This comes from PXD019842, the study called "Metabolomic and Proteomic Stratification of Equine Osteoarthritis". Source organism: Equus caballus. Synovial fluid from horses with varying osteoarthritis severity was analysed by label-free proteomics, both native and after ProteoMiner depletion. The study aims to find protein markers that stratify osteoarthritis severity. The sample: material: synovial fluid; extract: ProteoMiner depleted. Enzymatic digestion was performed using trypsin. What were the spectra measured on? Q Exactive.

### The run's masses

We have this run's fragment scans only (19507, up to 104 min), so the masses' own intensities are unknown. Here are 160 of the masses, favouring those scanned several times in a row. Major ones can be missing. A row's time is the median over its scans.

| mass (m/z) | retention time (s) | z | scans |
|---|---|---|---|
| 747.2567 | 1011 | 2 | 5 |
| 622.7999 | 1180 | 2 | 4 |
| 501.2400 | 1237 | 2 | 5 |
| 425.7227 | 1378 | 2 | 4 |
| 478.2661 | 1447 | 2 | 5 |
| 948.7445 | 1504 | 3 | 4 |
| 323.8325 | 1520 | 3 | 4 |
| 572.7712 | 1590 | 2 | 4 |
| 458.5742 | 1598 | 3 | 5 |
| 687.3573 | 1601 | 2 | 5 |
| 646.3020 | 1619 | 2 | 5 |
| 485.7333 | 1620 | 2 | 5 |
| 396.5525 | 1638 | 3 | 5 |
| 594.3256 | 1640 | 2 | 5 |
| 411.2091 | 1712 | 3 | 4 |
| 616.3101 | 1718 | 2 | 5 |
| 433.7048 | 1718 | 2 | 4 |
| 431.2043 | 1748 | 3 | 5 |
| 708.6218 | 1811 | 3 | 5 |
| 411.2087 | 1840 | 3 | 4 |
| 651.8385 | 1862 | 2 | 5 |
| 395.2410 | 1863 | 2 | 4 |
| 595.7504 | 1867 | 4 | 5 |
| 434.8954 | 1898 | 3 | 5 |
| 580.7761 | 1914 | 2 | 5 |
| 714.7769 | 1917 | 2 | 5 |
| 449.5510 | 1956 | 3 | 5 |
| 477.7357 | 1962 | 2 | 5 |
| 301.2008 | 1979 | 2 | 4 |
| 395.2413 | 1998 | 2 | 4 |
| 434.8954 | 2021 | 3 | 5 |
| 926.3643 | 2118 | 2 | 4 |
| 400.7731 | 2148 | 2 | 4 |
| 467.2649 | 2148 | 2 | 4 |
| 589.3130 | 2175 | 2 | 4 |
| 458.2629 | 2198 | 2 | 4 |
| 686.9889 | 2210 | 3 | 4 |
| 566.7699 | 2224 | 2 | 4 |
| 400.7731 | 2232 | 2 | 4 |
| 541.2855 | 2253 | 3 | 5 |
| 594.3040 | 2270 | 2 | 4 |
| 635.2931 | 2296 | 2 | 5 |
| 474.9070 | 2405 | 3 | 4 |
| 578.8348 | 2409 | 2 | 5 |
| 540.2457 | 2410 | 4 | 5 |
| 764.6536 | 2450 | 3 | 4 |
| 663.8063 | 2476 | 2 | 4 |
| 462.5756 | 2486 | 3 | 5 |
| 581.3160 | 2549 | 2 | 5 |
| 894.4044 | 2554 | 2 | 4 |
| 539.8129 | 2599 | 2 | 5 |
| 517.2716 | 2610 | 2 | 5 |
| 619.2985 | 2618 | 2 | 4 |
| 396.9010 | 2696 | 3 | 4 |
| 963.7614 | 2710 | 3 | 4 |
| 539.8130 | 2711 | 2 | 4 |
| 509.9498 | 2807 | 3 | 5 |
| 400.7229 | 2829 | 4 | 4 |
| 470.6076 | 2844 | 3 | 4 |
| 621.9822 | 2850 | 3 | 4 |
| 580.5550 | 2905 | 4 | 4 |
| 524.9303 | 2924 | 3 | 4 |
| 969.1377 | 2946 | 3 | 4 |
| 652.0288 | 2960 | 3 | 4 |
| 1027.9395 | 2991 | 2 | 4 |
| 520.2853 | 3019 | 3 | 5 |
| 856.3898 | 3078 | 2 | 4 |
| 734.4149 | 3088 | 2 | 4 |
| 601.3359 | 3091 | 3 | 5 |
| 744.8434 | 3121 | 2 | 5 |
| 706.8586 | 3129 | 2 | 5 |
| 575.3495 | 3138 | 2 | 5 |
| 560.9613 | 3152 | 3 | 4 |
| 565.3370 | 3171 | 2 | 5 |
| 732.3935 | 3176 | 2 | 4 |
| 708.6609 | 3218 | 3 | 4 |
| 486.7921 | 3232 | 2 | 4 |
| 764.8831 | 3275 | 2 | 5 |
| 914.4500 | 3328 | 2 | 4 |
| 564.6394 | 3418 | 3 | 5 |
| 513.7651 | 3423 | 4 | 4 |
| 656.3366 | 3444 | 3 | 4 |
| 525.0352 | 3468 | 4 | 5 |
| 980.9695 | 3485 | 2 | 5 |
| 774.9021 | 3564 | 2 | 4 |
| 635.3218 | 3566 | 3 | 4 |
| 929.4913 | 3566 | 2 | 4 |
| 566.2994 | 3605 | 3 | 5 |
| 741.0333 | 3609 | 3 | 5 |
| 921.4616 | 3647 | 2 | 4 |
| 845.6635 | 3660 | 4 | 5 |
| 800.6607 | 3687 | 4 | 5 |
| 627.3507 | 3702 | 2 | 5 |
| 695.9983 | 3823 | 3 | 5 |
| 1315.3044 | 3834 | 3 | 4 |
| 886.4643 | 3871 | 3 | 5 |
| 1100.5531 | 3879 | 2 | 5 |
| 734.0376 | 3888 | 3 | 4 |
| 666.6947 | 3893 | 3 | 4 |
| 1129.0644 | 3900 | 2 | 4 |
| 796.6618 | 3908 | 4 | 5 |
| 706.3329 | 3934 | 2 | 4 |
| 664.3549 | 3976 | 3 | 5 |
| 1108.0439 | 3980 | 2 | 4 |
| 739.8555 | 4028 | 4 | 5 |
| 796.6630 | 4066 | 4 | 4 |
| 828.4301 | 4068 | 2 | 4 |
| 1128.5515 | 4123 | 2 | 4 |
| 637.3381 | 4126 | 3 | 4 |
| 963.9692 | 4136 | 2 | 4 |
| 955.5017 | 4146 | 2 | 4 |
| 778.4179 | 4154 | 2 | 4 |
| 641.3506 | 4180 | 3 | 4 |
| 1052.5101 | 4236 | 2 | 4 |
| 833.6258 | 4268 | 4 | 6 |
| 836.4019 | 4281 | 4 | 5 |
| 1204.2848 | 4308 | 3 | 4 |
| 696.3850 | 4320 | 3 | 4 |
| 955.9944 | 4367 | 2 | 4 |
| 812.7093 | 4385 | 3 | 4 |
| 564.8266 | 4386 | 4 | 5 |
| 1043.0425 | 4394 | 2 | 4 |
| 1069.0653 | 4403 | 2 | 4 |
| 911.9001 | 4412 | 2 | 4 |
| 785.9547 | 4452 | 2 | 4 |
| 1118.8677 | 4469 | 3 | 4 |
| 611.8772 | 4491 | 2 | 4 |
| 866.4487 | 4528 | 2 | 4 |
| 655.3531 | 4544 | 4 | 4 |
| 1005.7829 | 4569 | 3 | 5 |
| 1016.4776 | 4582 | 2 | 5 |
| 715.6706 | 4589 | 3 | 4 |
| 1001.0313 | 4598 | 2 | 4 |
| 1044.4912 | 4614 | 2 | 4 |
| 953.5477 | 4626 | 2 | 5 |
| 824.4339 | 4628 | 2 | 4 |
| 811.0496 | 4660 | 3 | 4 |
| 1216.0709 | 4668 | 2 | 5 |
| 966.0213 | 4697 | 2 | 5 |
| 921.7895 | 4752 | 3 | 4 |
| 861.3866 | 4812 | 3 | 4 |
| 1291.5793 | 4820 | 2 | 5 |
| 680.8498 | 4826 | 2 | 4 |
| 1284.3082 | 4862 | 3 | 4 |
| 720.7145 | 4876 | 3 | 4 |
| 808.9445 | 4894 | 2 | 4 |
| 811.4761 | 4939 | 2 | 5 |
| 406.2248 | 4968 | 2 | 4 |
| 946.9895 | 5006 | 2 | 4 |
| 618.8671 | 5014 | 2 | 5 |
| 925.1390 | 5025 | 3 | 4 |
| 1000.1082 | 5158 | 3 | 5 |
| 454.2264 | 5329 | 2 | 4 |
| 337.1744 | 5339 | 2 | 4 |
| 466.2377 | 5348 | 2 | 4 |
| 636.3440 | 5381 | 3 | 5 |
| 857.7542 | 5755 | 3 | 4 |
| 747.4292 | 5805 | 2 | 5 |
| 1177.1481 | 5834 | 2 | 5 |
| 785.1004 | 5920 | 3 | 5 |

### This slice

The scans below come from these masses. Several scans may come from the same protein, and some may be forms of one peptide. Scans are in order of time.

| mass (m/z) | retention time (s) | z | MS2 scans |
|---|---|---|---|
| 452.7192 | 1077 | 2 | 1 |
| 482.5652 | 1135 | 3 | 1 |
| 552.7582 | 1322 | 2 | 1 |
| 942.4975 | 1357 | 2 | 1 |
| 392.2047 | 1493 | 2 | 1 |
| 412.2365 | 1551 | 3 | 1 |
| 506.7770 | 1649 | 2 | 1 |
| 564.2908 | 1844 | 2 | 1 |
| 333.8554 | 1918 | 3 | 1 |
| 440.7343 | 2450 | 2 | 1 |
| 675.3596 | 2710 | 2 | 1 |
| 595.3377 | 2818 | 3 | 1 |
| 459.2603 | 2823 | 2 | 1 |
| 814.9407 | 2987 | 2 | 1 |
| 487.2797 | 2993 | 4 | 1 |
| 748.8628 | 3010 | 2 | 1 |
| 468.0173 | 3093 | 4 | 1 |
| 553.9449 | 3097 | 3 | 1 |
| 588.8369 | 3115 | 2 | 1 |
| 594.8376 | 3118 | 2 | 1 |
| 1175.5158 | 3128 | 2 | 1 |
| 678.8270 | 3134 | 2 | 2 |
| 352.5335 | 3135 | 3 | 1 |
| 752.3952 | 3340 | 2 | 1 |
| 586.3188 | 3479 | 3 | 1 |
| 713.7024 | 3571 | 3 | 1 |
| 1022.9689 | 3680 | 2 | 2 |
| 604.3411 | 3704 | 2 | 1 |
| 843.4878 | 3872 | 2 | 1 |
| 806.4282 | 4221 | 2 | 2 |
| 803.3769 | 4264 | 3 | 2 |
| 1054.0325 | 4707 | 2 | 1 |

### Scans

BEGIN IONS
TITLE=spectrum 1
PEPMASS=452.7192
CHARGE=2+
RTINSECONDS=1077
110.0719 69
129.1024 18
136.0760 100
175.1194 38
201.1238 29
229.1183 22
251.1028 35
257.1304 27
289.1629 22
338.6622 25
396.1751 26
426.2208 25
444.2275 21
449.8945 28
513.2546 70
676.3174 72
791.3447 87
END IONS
Peak identities: y1 at 175.12; y2 at 289.16; y3 at 426.22; y4 at 513.25; y4 2+ at 257.13; y5 at 676.32; y5 2+ at 338.66; y6 at 791.34; y6 2+ at 396.18; b2 at 229.12; a2 at 201.12; int. YS at 251.10; immonium H at 110.07; immonium Y at 136.08
Putative peptide: IDYSHNR
Match confidence: firm
Lower-ranked matches: none in contention
Protein: Beta-galactosidase (GLB1, A0A3Q2ID54)

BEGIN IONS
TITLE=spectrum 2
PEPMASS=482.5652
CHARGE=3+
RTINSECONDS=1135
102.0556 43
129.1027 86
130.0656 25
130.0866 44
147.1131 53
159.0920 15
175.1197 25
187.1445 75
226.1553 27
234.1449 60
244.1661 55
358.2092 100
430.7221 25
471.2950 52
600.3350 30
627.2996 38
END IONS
Peak identities: y1 at 147.11; y2 at 244.17; y4 at 358.21; y5 at 471.30; y6 at 600.34; b2 2+ at 129.10; y1-NH3 at 130.09; y2-H2O at 226.16; immonium E at 102.06
Putative peptide: KKDDDDEEIGGPK
Match confidence: firm
Lower-ranked matches: none in contention
Protein: N-alpha-acetyltransferase 15, NatA auxiliary subunit (NAA15, F7CDI5)

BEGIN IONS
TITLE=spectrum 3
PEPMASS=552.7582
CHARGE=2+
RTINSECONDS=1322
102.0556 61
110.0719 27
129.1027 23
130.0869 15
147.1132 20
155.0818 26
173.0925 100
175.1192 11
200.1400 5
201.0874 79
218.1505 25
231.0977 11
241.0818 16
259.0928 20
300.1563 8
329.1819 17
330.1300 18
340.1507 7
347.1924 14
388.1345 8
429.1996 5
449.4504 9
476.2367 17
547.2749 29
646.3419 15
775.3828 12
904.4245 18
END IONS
Peak identities: y1 at 147.11; y2 at 218.15; y3 at 347.19; y4 at 476.24; y5 at 547.27; y6 at 646.34; y7 at 775.38; y8 at 904.42; b2 at 201.09; b3 at 330.13; y1-H2O at 129.10; y1-NH3 at 130.09; y2-H2O at 200.14; y3-H2O at 329.18; a2 at 173.09; int. EE-CO at 231.10; int. EE-H2O at 241.08; int. EE at 259.09; int. EVA at 300.16; int. EEE at 388.13; int. EEVA at 429.20; immonium E at 102.06
Putative peptide: AEEEVAEEAK
Match confidence: firm
Lower-ranked matches: none in contention
Protein: Gamma-synuclein (SNCG, A0A9L0RMF5)

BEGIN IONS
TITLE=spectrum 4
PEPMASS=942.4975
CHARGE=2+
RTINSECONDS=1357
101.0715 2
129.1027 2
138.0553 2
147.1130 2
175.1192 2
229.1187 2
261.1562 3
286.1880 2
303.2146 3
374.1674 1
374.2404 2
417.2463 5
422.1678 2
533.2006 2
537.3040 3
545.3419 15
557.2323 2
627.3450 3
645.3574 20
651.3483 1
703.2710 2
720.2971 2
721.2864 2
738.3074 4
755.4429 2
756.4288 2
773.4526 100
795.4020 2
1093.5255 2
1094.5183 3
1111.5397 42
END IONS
Peak identities: y1 at 147.11; y9 at 1111.54; b2 at 261.16; b6 at 773.45; y1-H2O at 129.10; y9-H2O at 1093.53; b6-H2O at 755.44; b6-NH3 at 756.43; int. EV at 229.12
Putative peptide: LFEKVREVC[+57.0215]PNVHEK
Match confidence: speculative
Lower-ranked matches: LGTVYEKFVTQEDLNK (speculative)
Protein: Fatty acyl-CoA reductase (FAR2, A0A3Q2HEK5), if the peptide is right

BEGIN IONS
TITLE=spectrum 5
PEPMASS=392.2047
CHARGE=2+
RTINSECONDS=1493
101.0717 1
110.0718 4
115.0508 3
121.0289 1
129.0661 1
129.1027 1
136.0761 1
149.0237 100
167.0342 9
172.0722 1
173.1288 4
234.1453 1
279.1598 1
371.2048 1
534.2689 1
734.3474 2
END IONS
Peak identities: no ion series assigned
Putative peptide: no peptide assigned

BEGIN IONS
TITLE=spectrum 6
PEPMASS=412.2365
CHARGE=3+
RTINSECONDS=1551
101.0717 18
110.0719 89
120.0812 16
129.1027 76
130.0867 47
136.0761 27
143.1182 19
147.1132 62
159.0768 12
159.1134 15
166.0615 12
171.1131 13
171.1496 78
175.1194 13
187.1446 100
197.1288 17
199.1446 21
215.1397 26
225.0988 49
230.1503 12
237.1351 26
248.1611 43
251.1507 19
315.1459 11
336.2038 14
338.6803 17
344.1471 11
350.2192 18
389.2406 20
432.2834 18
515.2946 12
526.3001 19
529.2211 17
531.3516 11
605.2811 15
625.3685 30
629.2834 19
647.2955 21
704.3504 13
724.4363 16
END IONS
Peak identities: y1 at 147.11; y2 at 248.16; y4 at 432.28; y5 at 531.35; b6 at 605.28; b7 at 704.35; y1-H2O at 129.10; y1-NH3 at 130.09; y2-H2O at 230.15; a2 at 159.11; immonium H at 110.07
Putative peptide: VSHHSGVVALTK
Match confidence: good
Lower-ranked matches: none in contention
Protein: Fibulin-1 (FBLN1, A0A5F5PHD4)

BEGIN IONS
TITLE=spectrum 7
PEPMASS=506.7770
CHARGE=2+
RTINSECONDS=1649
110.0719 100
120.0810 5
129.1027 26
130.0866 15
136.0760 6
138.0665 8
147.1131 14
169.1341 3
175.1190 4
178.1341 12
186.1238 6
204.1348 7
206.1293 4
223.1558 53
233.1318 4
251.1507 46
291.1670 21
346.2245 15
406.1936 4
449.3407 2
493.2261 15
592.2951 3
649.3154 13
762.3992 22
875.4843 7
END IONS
Peak identities: y1 at 147.11; y2 at 204.13; y3 at 291.17; y4 at 406.19; y5 at 493.23; y6 at 592.30; y7 at 649.32; y8 at 762.40; y9 at 875.48; b2 at 251.15; y1-H2O at 129.10; y1-NH3 at 130.09; y2-H2O at 186.12; b3-H2O at 346.22; a2 at 223.16; immonium H at 110.07
Putative peptide: HLLGVSDSGK
Match confidence: firm
Lower-ranked matches: none in contention
Protein: Guanine deaminase (GDA, A0A9L0RTS0)

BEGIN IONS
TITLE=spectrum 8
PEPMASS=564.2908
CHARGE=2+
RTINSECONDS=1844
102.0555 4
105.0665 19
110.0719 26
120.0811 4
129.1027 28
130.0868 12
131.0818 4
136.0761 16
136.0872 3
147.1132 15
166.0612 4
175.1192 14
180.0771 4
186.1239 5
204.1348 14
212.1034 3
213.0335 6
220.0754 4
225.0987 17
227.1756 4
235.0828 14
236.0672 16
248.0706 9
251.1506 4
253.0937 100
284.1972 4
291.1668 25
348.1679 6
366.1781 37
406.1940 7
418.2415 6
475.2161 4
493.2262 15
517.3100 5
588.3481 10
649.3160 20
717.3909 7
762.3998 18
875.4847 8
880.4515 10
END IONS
Against scan 7, this peptide measures about 115.03 Da heavier. The peaks in common include that scan's y1, y2, y3, y4, y5, y7, y8 and y9. Shifted by that mass: scan 7's b2 to 366.18 (b3 here).
Peak identities: y1 at 147.11; y2 at 204.13; y3 at 291.17; y4 at 406.19; y5 at 493.23; y7 at 649.32; y8 at 762.40; y9 at 875.48; b2 at 253.09; b3 at 366.18; y1-H2O at 129.10; y1-NH3 at 130.09; y2-H2O at 186.12; y5-H2O at 475.22; b2-H2O at 235.08; b3-H2O at 348.17; a2 at 225.10; int. LL at 227.18; int. HL at 251.15; int. LLG at 284.20; immonium H at 110.07
Putative peptide: DHLLGVSDSGK
Match confidence: firm
Lower-ranked matches: none in contention
Protein: Guanine deaminase (GDA, A0A9L0RTS0)

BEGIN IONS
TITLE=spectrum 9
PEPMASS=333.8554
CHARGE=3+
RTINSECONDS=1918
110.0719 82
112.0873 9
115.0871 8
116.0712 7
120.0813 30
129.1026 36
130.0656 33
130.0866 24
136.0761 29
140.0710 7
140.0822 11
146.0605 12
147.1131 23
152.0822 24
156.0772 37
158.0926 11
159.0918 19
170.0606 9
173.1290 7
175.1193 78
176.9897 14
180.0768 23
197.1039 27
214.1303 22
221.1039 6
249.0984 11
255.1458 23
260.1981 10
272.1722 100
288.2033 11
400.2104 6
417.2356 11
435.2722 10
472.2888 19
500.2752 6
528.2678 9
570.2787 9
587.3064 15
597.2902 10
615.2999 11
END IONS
Peak identities: y1 at 175.12; y2 at 272.17; y4 at 472.29; b2 at 214.13; b3 at 400.21; b4 at 528.27; b5 at 615.30; y1-NH3 at 158.09; y2-NH3 at 255.15; b2-NH3 at 197.10; b5-H2O at 597.29; a5 at 587.31; p 2+ at 500.28; immonium R-NH3 at 112.09; immonium W at 159.09
Putative peptide: GRWQSIPR
Match confidence: firm
Lower-ranked matches: none in contention
Protein: Complement factor H (CFH, F7E3H8)

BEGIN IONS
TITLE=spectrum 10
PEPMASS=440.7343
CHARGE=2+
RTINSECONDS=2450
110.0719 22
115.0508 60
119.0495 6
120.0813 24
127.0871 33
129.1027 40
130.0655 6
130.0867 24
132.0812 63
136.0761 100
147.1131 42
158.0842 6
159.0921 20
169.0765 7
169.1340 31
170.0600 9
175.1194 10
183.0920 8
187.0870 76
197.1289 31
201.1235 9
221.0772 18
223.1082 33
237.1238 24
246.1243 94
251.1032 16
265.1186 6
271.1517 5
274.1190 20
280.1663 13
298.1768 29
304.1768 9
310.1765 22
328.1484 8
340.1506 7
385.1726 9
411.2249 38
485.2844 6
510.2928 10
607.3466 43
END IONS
Peak identities: no ion series assigned
Putative peptide: no peptide assigned

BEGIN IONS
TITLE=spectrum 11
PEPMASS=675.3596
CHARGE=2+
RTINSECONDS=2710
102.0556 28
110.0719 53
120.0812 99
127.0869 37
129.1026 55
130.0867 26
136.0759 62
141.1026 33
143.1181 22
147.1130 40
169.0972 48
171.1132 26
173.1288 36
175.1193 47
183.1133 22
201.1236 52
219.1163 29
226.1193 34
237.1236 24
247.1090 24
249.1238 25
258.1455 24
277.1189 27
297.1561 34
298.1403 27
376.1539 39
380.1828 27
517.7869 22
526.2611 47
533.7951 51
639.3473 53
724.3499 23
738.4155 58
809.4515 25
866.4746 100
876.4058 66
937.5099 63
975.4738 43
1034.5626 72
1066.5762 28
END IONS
Peak identities: y1 at 175.12; y4 at 526.26; y5 at 639.35; y6 at 738.42; y7 at 809.45; y8 at 866.47; y9 at 937.51; y10 at 1034.56; y10 2+ at 517.79; b2 at 201.12; b2-H2O at 183.11; b3-H2O at 298.14; a2 at 173.13; int. PA-CO at 141.10; int. AV-CO at 143.12; int. PA at 169.10; int. AV at 171.11; int. PAG at 226.12; int. PAGA at 297.16; immonium Y at 136.08
Putative peptide: LSDPAGAVIYTSR
Match confidence: firm
Lower-ranked matches: none in contention
Protein: Phosphoribosylformylglycinamidine synthase (PFAS, F7DW21)

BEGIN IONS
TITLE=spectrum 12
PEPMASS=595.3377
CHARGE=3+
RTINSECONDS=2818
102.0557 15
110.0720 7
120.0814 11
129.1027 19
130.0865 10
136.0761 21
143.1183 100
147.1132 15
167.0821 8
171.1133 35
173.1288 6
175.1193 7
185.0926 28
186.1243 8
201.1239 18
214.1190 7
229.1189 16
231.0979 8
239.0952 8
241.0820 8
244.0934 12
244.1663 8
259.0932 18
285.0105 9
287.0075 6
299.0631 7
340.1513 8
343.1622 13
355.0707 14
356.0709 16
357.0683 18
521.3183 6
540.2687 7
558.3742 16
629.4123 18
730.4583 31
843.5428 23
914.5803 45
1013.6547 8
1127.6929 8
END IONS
Peak identities: y1 at 147.11; y5 at 558.37; y6 at 629.41; y7 at 730.46; y8 at 843.54; y9 at 914.58; y10 at 1013.65; y11 at 1127.69; b2 at 171.11; y1-H2O at 129.10; y1-NH3 at 130.09; a2 at 143.12; int. NV-CO at 186.12; int. VE-CO at 201.12; int. NV at 214.12; int. VE at 229.12; int. EE-CO at 231.10; int. EE-H2O at 241.08; int. EN at 244.09; int. EE at 259.09; int. VEN at 343.16; immonium E at 102.06
Putative peptide: AVEEVENVALTAGVVRK
Match confidence: firm
Lower-ranked matches: none in contention
Protein: Gamma-synuclein (SNCG, A0A9L0RMF5)

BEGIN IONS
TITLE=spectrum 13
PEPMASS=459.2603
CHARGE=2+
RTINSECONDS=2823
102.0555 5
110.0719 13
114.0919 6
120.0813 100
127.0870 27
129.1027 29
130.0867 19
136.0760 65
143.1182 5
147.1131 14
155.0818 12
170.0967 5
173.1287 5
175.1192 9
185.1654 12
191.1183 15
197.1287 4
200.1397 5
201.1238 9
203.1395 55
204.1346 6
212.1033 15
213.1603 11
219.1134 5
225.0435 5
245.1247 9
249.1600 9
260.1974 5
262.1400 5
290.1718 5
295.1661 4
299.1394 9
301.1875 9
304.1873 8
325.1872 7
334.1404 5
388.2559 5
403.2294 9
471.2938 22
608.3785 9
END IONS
Peak identities: y1 at 147.11; y2 at 260.20; y4 at 471.29; b2 at 219.11; b3 at 334.14; y1-H2O at 129.10; y1-NH3 at 130.09; a2 at 191.12; int. IPN at 325.19; immonium F at 120.08
Putative peptide: FADIPNLK
Match confidence: fair
Lower-ranked matches: none in contention
Protein: Mimecan (OGN, F6PVJ6), if the peptide is right

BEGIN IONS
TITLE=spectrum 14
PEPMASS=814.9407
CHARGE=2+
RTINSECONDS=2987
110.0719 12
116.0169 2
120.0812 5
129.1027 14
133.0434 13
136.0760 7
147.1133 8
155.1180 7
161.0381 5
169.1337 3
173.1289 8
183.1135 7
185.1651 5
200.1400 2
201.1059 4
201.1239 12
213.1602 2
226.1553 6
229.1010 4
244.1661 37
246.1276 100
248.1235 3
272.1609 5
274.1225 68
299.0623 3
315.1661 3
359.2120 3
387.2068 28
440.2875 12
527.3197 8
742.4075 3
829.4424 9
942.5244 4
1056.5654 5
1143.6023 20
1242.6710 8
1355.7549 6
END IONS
Peak identities: y1 at 147.11; y2 at 244.17; y4 at 440.29; y5 at 527.32; y7 at 742.41; y8 at 829.44; y9 at 942.52; y10 at 1056.57; y11 at 1143.60; y12 at 1242.67; y13 at 1355.75; b2 at 274.12; b3 at 387.21; y1-H2O at 129.10; y2-H2O at 226.16; a1 at 133.04; a2 at 246.13; a3 at 359.21; int. LS-CO at 173.13; int. LS-H2O at 183.11; int. LV-CO at 185.17; int. LS at 201.12; int. LV at 213.16; int. SNL at 315.17
Putative peptide: C[+57.0215]ILVSNLSNTSPVPK
Match confidence: firm
Lower-ranked matches: none in contention
Protein: Fatty acid synthase (FASN, F7DDN1)

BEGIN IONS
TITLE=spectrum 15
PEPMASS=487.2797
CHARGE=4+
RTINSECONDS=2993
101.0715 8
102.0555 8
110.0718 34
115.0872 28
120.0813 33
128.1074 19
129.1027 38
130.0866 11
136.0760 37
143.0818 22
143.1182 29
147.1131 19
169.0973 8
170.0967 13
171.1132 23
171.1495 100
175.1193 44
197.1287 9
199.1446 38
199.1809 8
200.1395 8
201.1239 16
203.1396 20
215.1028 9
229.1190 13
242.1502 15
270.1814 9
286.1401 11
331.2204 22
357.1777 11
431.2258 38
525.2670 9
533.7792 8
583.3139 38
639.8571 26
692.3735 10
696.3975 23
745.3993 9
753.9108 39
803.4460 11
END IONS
Peak identities: y1 at 175.12; y2 at 331.22; y9 2+ at 533.78; y10 2+ at 583.31; y11 2+ at 639.86; y12 2+ at 696.40; y13 2+ at 753.91; y14 2+ at 803.45; b2 at 199.14; b3 at 270.18; y9-NH3 2+ at 525.27; y13-NH3 2+ at 745.40; a2 at 171.15; int. AA-CO at 115.09; int. AA at 143.08; int. VA-CO at 143.12; int. VA at 171.11; int. DL-CO at 201.12; int. VD at 215.10; int. DL at 229.12; int. VAA at 242.15; int. AVD at 286.14; int. AAVD at 357.18; immonium Q at 101.07; immonium H at 110.07
Putative peptide: VVAAVDLIVQNHAGLDRR
Match confidence: firm
Lower-ranked matches: none in contention
Protein: Fatty acid synthase (FASN, F7DDN1)

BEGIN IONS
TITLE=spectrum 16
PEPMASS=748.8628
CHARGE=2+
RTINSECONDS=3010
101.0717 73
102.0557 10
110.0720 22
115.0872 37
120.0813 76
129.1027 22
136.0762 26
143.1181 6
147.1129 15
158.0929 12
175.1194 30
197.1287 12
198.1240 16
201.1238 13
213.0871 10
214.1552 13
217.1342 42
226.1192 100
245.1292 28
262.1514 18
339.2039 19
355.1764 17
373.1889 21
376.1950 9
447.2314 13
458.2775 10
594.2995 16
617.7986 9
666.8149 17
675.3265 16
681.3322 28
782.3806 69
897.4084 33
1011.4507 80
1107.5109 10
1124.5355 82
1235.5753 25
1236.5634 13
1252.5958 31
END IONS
Peak identities: y1 at 175.12; y2 at 262.15; y3 at 376.20; y4 at 447.23; y5 at 594.30; y6 at 681.33; y7 at 782.38; y8 at 897.41; y9 at 1011.45; y10 at 1124.54; y11 at 1252.60; y12 2+ at 675.33; b2 at 245.13; b3 at 373.19; b11 at 1235.58; y1-NH3 at 158.09; y10-NH3 at 1107.51; y11-H2O 2+ at 617.80; y12-NH3 2+ at 666.81; b3-H2O at 355.18; a2 at 217.13; int. PQ-CO at 198.12; int. PQ at 226.12; int. PQL at 339.20; immonium Q at 101.07; immonium F at 120.08
Putative peptide: FPQLNDTSFANSR
Match confidence: firm
Lower-ranked matches: none in contention
Protein: Fatty acid synthase (FASN, F7DDN1)

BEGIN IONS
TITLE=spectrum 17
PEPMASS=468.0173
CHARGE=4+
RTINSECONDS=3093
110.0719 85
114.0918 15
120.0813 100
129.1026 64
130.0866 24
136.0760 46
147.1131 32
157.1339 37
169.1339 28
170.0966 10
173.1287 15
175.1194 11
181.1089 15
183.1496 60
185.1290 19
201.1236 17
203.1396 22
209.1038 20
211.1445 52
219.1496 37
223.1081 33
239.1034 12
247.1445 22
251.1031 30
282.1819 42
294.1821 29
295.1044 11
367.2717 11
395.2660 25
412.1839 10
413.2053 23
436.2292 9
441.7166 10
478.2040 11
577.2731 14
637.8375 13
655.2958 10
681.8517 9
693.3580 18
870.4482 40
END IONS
Peak identities: y1 at 147.11; y2 at 294.18; y7 at 870.45; y11 2+ at 637.84; b2 at 211.14; b4 at 395.27; y1-H2O at 129.10; y1-NH3 at 130.09; a2 at 183.15; a4 at 367.27; int. LA-CO at 157.13; int. IS-CO at 173.13; int. AH-CO at 181.11; int. LA at 185.13; int. IS at 201.12; int. AH at 209.10; int. VF-CO at 219.15; int. VF at 247.14; int. PLA at 282.18; int. HPQD at 478.20; int. PQDHV at 577.27; immonium H at 110.07; immonium F at 120.08
Putative peptide: LPLAISPVAHPQDHVFK
Match confidence: good
Lower-ranked matches: none in contention
Protein: Tubulin tyrosine ligase like 12 (TTLL12, F6WRP1)

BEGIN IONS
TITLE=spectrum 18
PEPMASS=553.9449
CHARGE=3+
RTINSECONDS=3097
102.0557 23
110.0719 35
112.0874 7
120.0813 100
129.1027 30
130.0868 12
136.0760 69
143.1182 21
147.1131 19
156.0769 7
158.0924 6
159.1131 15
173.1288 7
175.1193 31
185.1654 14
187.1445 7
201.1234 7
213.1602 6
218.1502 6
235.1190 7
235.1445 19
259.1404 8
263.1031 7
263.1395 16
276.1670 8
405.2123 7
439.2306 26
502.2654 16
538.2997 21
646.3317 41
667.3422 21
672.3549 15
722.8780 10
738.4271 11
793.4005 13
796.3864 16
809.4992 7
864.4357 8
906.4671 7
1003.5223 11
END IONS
Peak identities: y1 at 175.12; y2 at 276.17; y3 at 439.23; y4 at 538.30; y5 at 667.34; y6 at 796.39; b5 at 646.33; b6 at 793.40; b7 at 864.44; y1-NH3 at 158.09; y2-NH3 at 259.14; int. VY-CO at 235.14; int. DF at 263.10; int. VY at 263.14; immonium E at 102.06; immonium R-NH3 at 112.09; immonium F at 120.08; immonium Y at 136.08
Putative peptide: FRNIDFAEEVYTR
Match confidence: firm
Lower-ranked matches: none in contention
Protein: Guanine deaminase (GDA, A0A9L0RTS0)

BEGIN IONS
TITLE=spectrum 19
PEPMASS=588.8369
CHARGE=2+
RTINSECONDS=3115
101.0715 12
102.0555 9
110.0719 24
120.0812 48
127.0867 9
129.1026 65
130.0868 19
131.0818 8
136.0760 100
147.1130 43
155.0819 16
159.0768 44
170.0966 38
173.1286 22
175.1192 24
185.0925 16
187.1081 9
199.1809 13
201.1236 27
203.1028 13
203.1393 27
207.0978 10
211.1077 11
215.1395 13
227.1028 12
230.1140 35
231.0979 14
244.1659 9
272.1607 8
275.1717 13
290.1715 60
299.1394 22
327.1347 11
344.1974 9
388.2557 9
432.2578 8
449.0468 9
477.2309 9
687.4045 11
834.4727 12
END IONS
Peak identities: y1 at 147.11; y3 at 275.17; y4 at 388.26; y7 at 687.40; y8 at 834.47; b2 at 159.08; b3 at 230.11; y1-H2O at 129.10; y1-NH3 at 130.09; y2-NH3 at 201.12; a2 at 131.08; immonium E at 102.06; immonium F at 120.08
Putative peptide: TGAIFVAEIGAK
Match confidence: firm
Lower-ranked matches: none in contention
Protein: NHL repeat-containing protein 3 (NHLRC3, A0A9L0RXC4)

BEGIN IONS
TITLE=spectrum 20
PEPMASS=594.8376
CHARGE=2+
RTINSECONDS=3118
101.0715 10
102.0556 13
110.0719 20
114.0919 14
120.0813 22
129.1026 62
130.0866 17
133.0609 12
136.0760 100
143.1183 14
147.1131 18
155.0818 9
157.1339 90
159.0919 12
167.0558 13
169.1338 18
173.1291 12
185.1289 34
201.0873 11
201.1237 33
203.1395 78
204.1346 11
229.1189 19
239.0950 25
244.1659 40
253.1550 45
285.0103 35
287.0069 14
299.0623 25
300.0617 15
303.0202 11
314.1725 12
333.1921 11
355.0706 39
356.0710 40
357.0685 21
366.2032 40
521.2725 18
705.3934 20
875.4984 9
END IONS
Peak identities: y1 at 147.11; y2 at 333.19; y4 at 521.27; y6 at 705.39; y8 at 875.50; b2 at 185.13; b3 at 314.17; y1-H2O at 129.10; y1-NH3 at 130.09; a2 at 157.13; immonium E at 102.06; immonium W at 159.09
Putative peptide: AIEAVAISTWK
Match confidence: firm
Lower-ranked matches: none in contention
Protein: Aminopeptidase B (RNPEP, F6Y2D5)

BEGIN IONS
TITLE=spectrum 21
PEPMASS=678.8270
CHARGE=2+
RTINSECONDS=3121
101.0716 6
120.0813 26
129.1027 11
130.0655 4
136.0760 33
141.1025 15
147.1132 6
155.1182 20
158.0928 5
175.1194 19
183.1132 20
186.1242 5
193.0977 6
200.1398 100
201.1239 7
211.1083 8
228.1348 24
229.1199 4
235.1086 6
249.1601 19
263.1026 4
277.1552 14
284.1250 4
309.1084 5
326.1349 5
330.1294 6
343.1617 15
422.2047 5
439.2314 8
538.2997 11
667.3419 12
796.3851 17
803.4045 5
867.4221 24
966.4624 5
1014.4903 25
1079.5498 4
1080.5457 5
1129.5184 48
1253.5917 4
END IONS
Compared with scan 18, the neutral mass is about 303.17 Da lighter. Shared peaks include that scan's y1, y3, y4, y5 and y6. Moved by the same mass: that scan's b5 to 343.16 (b3 here).
Peak identities: y1 at 175.12; y3 at 439.23; y4 at 538.30; y5 at 667.34; y6 at 796.39; y7 at 867.42; y8 at 1014.49; y9 at 1129.52; b2 at 228.13; b3 at 343.16; y1-NH3 at 158.09; y3-NH3 at 422.20; b2-NH3 at 211.11; b3-NH3 at 326.13; a2 at 200.14; int. ID-CO at 201.12; int. ID at 229.12; int. DF-CO at 235.11; int. DF at 263.10; int. AEE at 330.13; immonium F at 120.08; immonium Y at 136.08
Putative peptide: NIDFAEEVYTR
Match confidence: firm
Lower-ranked matches: none in contention
Protein: Guanine deaminase (GDA, A0A9L0RTS0)

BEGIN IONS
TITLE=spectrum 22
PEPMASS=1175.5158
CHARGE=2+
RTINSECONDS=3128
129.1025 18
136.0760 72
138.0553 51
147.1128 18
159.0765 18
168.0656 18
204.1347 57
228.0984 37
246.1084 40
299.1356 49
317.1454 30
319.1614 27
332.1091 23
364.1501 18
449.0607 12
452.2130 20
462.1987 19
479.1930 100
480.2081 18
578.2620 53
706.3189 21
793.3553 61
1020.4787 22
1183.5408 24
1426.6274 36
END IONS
Peak identities: y1 at 147.11; y2 at 204.13; y3 at 319.16; y4 at 479.19; y5 at 578.26; y6 at 706.32; y7 at 793.36; y9 at 1020.48; y10 at 1183.54; y13 at 1426.63; b2 at 159.08; b3 at 246.11; b4 at 317.15; b5 at 480.21; y1-H2O at 129.10; b3-H2O at 228.10; b4-H2O at 299.14; b5-H2O at 462.20; a5 at 452.21; int. SED at 332.11; immonium Y at 136.08
Putative peptide: TGSAYSEDLGADYNLSQVC[+57.0215]DGK
Match confidence: firm
Lower-ranked matches: none in contention
Protein: Fatty acid synthase (FASN, F7DDN1)

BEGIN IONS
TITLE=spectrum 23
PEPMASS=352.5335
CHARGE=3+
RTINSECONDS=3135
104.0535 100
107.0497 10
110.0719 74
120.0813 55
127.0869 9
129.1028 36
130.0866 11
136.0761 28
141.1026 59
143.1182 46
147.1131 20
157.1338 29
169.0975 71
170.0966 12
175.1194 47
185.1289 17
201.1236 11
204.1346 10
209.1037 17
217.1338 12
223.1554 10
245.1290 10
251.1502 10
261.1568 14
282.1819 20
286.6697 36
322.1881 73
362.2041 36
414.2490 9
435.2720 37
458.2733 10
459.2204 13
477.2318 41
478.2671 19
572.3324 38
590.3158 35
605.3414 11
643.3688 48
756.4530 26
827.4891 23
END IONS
Peak identities: y1 at 175.12; y2 at 322.19; y3 at 435.27; y4 at 572.33; y4 2+ at 286.67; y5 at 643.37; y6 at 756.45; y7 at 827.49; y7 2+ at 414.25; int. PA-CO at 141.10; int. AL-CO at 157.13; int. PA at 169.10; int. AL at 185.13; int. AH at 209.10; int. HI-CO at 223.16; int. HI at 251.15; int. PAL at 282.18; immonium M at 104.05; immonium H at 110.07; immonium F at 120.08
Putative peptide: MPALAHIFR
Match confidence: firm
Lower-ranked matches: none in contention
Protein: Guanine deaminase (GDA, A0A9L0RTS0)

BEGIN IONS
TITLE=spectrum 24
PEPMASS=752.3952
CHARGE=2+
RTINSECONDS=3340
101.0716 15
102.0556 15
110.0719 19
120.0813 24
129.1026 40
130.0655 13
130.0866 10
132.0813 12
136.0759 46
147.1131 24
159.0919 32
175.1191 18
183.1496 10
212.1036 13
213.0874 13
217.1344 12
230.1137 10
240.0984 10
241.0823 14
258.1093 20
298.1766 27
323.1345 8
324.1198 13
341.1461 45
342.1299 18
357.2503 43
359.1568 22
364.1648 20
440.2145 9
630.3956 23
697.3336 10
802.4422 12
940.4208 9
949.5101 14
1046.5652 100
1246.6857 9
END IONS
Peak identities: y1 at 175.12; y6 at 630.40; y8 at 802.44; y9 at 949.51; y10 at 1046.57; y12 at 1246.69; b2 at 258.11; b3 at 359.16; b2-H2O at 240.10; b2-NH3 at 241.08; b3-H2O at 341.15; b3-NH3 at 342.13; b4-H2O at 440.21; a1 at 101.07; a2 at 230.11; int. TVP at 298.18; immonium E at 102.06; immonium F at 120.08
Putative peptide: QETVPFGDAVLATR
Match confidence: firm
Lower-ranked matches: none in contention
Protein: Glutamine-dependent NAD(+) synthetase (NADSYN1, A0A9L0SXH4)

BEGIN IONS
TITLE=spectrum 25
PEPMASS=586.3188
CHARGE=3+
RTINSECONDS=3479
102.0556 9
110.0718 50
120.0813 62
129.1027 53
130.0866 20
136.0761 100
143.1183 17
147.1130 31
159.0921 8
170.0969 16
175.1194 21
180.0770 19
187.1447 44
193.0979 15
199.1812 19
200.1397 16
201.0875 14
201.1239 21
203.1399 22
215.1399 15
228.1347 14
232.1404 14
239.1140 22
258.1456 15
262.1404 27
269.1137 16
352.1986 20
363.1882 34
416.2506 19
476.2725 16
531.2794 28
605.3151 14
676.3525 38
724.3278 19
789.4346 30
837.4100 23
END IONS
Peak identities: y1 at 147.11; y2 at 262.14; y3 at 363.19; y4 at 476.27; y5 at 605.32; y6 at 676.35; y7 at 789.43; b2 at 215.14; b3 at 352.20; y1-H2O at 129.10; y1-NH3 at 130.09; b7-H2O at 724.33; b8-H2O at 837.41; a2 at 187.14; int. AE at 201.09; int. SL at 201.12; int. HT at 239.11; immonium E at 102.06; immonium H at 110.07
Putative peptide: TIHTDSSLLLAEITDK
Match confidence: firm
Lower-ranked matches: none in contention
Protein: Guanine deaminase (GDA, A0A9L0RTS0)

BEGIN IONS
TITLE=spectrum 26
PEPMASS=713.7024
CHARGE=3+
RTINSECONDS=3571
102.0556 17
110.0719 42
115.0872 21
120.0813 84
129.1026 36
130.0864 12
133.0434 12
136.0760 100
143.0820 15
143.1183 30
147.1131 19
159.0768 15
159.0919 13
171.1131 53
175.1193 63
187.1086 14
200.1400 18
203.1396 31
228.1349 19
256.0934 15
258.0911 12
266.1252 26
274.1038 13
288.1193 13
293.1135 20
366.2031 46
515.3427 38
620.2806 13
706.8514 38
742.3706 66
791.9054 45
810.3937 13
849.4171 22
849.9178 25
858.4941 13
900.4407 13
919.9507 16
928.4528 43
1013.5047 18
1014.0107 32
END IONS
Peak identities: y1 at 175.12; y4 at 515.34; y13 2+ at 706.85; y14 2+ at 742.37; y15 2+ at 791.91; y16 2+ at 849.42; y18 2+ at 928.45; y20 2+ at 1013.50; b2 at 171.11; a2 at 143.12; int. GT at 159.08; int. GLG at 228.13; int. GTD-H2O at 256.09; int. GTD at 274.10; immonium Y at 136.08; y16 2+ iso1 at 849.92; y20 2+ iso1 at 1014.01
Putative peptide: IGLGTDVAGGYSSSMLDAIRR
Match confidence: good
Lower-ranked matches: none in contention
Protein: Guanine deaminase (GDA, A0A9L0RTS0)

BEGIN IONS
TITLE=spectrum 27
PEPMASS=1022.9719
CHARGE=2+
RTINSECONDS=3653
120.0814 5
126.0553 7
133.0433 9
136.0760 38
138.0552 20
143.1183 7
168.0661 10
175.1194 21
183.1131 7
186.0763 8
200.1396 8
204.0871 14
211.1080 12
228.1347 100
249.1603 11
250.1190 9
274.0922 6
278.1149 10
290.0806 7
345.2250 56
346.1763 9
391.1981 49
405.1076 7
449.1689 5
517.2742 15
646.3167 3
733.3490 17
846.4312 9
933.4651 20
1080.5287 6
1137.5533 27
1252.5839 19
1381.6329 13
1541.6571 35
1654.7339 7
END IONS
Peak identities: y1 at 175.12; y3 at 345.23; y5 at 517.27; y6 at 646.32; y7 at 733.35; y8 at 846.43; y9 at 933.47; y10 at 1080.53; y11 at 1137.55; y12 at 1252.58; y13 at 1381.63; y14 at 1541.66; y15 at 1654.73; b2 at 228.13; b3 at 391.20; b2-NH3 at 211.11; a2 at 200.14; int. NY-CO at 250.12; int. NY at 278.11; int. C[+57.0215]E at 290.08; int. C[+57.0215]ED at 405.11; int. EDGF at 449.17; immonium F at 120.08; immonium C(cam) at 133.04; immonium Y at 136.08
Putative peptide: LNYIC[+57.0215]EDGFSLSEGDGIR
Match confidence: firm
Lower-ranked matches: none in contention
Protein: Complement factor H (CFH, F7E3H8)

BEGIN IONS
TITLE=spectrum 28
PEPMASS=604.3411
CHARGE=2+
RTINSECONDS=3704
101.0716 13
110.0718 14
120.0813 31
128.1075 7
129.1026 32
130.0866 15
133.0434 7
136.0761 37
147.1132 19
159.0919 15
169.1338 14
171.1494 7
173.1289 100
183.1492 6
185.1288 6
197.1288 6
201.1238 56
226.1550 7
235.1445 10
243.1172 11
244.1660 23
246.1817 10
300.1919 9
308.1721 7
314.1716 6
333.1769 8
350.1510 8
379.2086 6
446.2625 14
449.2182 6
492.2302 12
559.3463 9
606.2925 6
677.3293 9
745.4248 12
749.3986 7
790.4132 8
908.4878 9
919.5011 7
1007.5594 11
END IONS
Peak identities: y1 at 147.11; y2 at 246.18; y4 at 446.26; y5 at 559.35; y6 at 745.42; y7 at 908.49; y8 at 1007.56; b2 at 201.12; b3 at 300.19; y1-H2O at 129.10; y1-NH3 at 130.09; a2 at 173.13; int. LA at 185.13; int. LAE at 314.17; int. YW at 350.15; int. VYW at 449.22; immonium Y at 136.08; immonium W at 159.09
Putative peptide: TVVYWLAEVK
Match confidence: firm
Lower-ranked matches: none in contention
Protein: Bis(5'-nucleosyl)-tetraphosphatase [asymmetrical] (NUDT2, F6ZSS7)

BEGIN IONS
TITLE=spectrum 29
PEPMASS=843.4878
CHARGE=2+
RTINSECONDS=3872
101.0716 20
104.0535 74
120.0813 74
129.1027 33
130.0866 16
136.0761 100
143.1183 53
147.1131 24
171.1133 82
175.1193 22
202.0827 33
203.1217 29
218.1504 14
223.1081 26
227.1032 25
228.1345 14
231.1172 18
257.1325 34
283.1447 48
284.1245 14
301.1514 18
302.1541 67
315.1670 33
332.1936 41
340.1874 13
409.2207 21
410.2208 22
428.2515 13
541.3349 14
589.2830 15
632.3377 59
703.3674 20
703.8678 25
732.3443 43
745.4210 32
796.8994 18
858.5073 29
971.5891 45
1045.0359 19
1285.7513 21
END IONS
Peak identities: y1 at 147.11; y2 at 218.15; y3 at 332.19; y6 at 632.34; y7 at 745.42; y8 at 858.51; y9 at 971.59; y12 at 1285.75; b2 at 171.11; b3 at 302.15; y1-H2O at 129.10; y1-NH3 at 130.09; y3-NH3 at 315.17; a2 at 143.12; int. SN at 202.08; int. VM-CO at 203.12; int. NI at 228.13; int. VM at 231.12; int. VSN at 301.15; int. SNIL at 428.25; immonium M at 104.05
Putative peptide: AVMVSNILLISNVNAK
Match confidence: firm
Lower-ranked matches: none in contention
Protein: Guanine deaminase (GDA, A0A9L0RTS0)

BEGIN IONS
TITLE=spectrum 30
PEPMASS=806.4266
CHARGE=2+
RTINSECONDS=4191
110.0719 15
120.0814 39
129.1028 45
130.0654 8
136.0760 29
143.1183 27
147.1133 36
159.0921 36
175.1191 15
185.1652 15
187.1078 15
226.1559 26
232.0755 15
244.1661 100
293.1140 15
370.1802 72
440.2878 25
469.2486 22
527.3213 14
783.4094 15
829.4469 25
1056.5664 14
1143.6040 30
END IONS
Against scan 14, this peptide measures about 17.03 Da lighter. The peaks in common include that scan's y1, y2, y4, y5, y8, y10 and y11. Shifted by that mass: scan 14's b3 to 370.18.
Peak identities: y1 at 147.11; y2 at 244.17; y4 at 440.29; y5 at 527.32; y8 at 829.45; y10 at 1056.57; y11 at 1143.60; b3 at 370.18; b4 at 469.25; b7 at 783.41; y1-H2O at 129.10; y2-H2O at 226.16; int. VS at 187.11
Putative peptide: C[+39.9949]ILVSNLSNTSPVPK
Match confidence: fair
Lower-ranked matches: none in contention
Protein: Fatty acid synthase (FASN, F7DDN1), if the peptide is right

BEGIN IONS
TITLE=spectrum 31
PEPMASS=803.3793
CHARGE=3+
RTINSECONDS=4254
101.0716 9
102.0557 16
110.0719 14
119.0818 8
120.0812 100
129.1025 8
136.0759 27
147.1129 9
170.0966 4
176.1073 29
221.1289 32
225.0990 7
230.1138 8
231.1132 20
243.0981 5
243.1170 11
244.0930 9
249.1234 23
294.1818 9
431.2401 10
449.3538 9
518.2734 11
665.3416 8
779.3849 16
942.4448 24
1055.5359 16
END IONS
Peak identities: y1 at 147.11; y2 at 294.18; y3 at 431.24; y4 at 518.27; y5 at 665.34; y6 at 779.38; y7 at 942.44; y8 at 1055.54; b2 at 249.12; y1-H2O at 129.10; b2-H2O at 231.11; a2 at 221.13; int. SH at 225.10; int. TQ at 230.11; int. NE at 244.09; immonium Q at 101.07; immonium E at 102.06; immonium H at 110.07; immonium F at 120.08; immonium Y at 136.08
Putative peptide: FTFTQNEADADILYNFSHFK
Match confidence: good
Lower-ranked matches: none in contention
Protein: Tubulin tyrosine ligase like 12 (TTLL12, F6WRP1)

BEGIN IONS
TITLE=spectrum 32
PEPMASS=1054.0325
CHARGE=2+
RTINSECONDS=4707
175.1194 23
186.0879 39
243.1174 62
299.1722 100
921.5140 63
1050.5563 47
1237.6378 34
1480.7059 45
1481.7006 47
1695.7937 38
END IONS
Peak identities: y1 at 175.12; y9 at 921.51; y10 at 1050.56; y13 at 1480.71; y15 at 1695.79; b2 at 186.09; b3 at 299.17; y13 iso1 at 1481.70
Putative peptide: QGLLSQDEWESLFAGASLR
Match confidence: good
Lower-ranked matches: none in contention
Protein: Fatty acid synthase (FASN, F7DDN1)

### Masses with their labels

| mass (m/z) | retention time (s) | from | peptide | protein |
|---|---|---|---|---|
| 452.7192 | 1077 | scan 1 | IDYSHNR | GLB1 |
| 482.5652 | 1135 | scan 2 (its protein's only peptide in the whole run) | KKDDDDEEIGGPK | NAA15 (rests on one peptide) |
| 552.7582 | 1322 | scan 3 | AEEEVAEEAK | SNCG |
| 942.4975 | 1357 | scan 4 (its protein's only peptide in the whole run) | LFEKVREVC[+57.0215]PNVHEK (only a guess) | FAR2, if the peptide is right (rests on one peptide) |
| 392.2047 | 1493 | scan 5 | not assigned | - |
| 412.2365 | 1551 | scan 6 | VSHHSGVVALTK | FBLN1 |
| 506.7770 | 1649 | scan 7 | HLLGVSDSGK | GDA |
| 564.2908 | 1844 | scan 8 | DHLLGVSDSGK | GDA |
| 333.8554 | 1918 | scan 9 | GRWQSIPR | CFH |
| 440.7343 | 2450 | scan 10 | not assigned | - |
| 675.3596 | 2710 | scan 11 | LSDPAGAVIYTSR | PFAS |
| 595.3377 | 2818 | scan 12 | AVEEVENVALTAGVVRK | SNCG |
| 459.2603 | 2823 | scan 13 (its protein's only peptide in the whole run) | FADIPNLK (uncertain) | OGN, if the peptide is right (rests on one peptide) |
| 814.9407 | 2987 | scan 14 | C[+57.0215]ILVSNLSNTSPVPK | FASN |
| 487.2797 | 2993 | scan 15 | VVAAVDLIVQNHAGLDRR | FASN |
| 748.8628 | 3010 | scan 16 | FPQLNDTSFANSR | FASN |
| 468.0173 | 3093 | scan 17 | LPLAISPVAHPQDHVFK | TTLL12 |
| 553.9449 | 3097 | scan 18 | FRNIDFAEEVYTR | GDA |
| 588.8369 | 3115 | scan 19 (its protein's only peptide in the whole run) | TGAIFVAEIGAK | NHLRC3 (rests on one peptide) |
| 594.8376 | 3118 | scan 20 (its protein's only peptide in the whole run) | AIEAVAISTWK | RNPEP (rests on one peptide) |
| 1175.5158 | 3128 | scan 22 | TGSAYSEDLGADYNLSQVC[+57.0215]DGK | FASN |
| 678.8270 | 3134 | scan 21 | NIDFAEEVYTR | GDA |
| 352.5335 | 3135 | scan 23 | MPALAHIFR | GDA |
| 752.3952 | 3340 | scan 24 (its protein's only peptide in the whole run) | QETVPFGDAVLATR | NADSYN1 (rests on one peptide) |
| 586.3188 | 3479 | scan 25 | TIHTDSSLLLAEITDK | GDA |
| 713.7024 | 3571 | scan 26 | IGLGTDVAGGYSSSMLDAIRR | GDA |
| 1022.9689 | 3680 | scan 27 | LNYIC[+57.0215]EDGFSLSEGDGIR | CFH |
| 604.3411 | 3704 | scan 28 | TVVYWLAEVK | NUDT2 |
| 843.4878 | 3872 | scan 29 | AVMVSNILLISNVNAK | GDA |
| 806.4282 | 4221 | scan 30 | C[+39.9949]ILVSNLSNTSPVPK (uncertain) | FASN, if the peptide is right |
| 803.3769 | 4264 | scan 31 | FTFTQNEADADILYNFSHFK | TTLL12 |
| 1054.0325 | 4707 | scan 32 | QGLLSQDEWESLFAGASLR | FASN |

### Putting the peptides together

- Scans 3 and 12: 2 peptides of Gamma-synuclein (SNCG, A0A9L0RMF5). These scans cover residues 81-97 and 114-123 of its 127 residues.
- Scans 7, 8, 18, 21, 23, 25, 26 and 29: 8 peptides of Guanine deaminase (GDA, A0A9L0RTS0). These scans cover residues 6-14, 31-41, 114-126, 144-159 and 325-361 of its 456 residues.
- Scans 9 and 27: 2 peptides of Complement factor H (CFH, F7E3H8). These scans cover residues 862-869 and 911-928 of its 1192 residues.
- Scans 14, 15, 16, 22 and 32: 5 peptides of Fatty acid synthase (FASN, F7DDN1). These scans cover residues 1452-1470, 1553-1567, 1794-1806, 2480-2497 and 2533-2554 of its 2594 residues. Scan 30 may belong here too.
- Scans 17 and 31: 2 peptides of Tubulin tyrosine ligase like 12 (TTLL12, F6WRP1). These scans cover residues 304-320 and 337-356 of its 658 residues.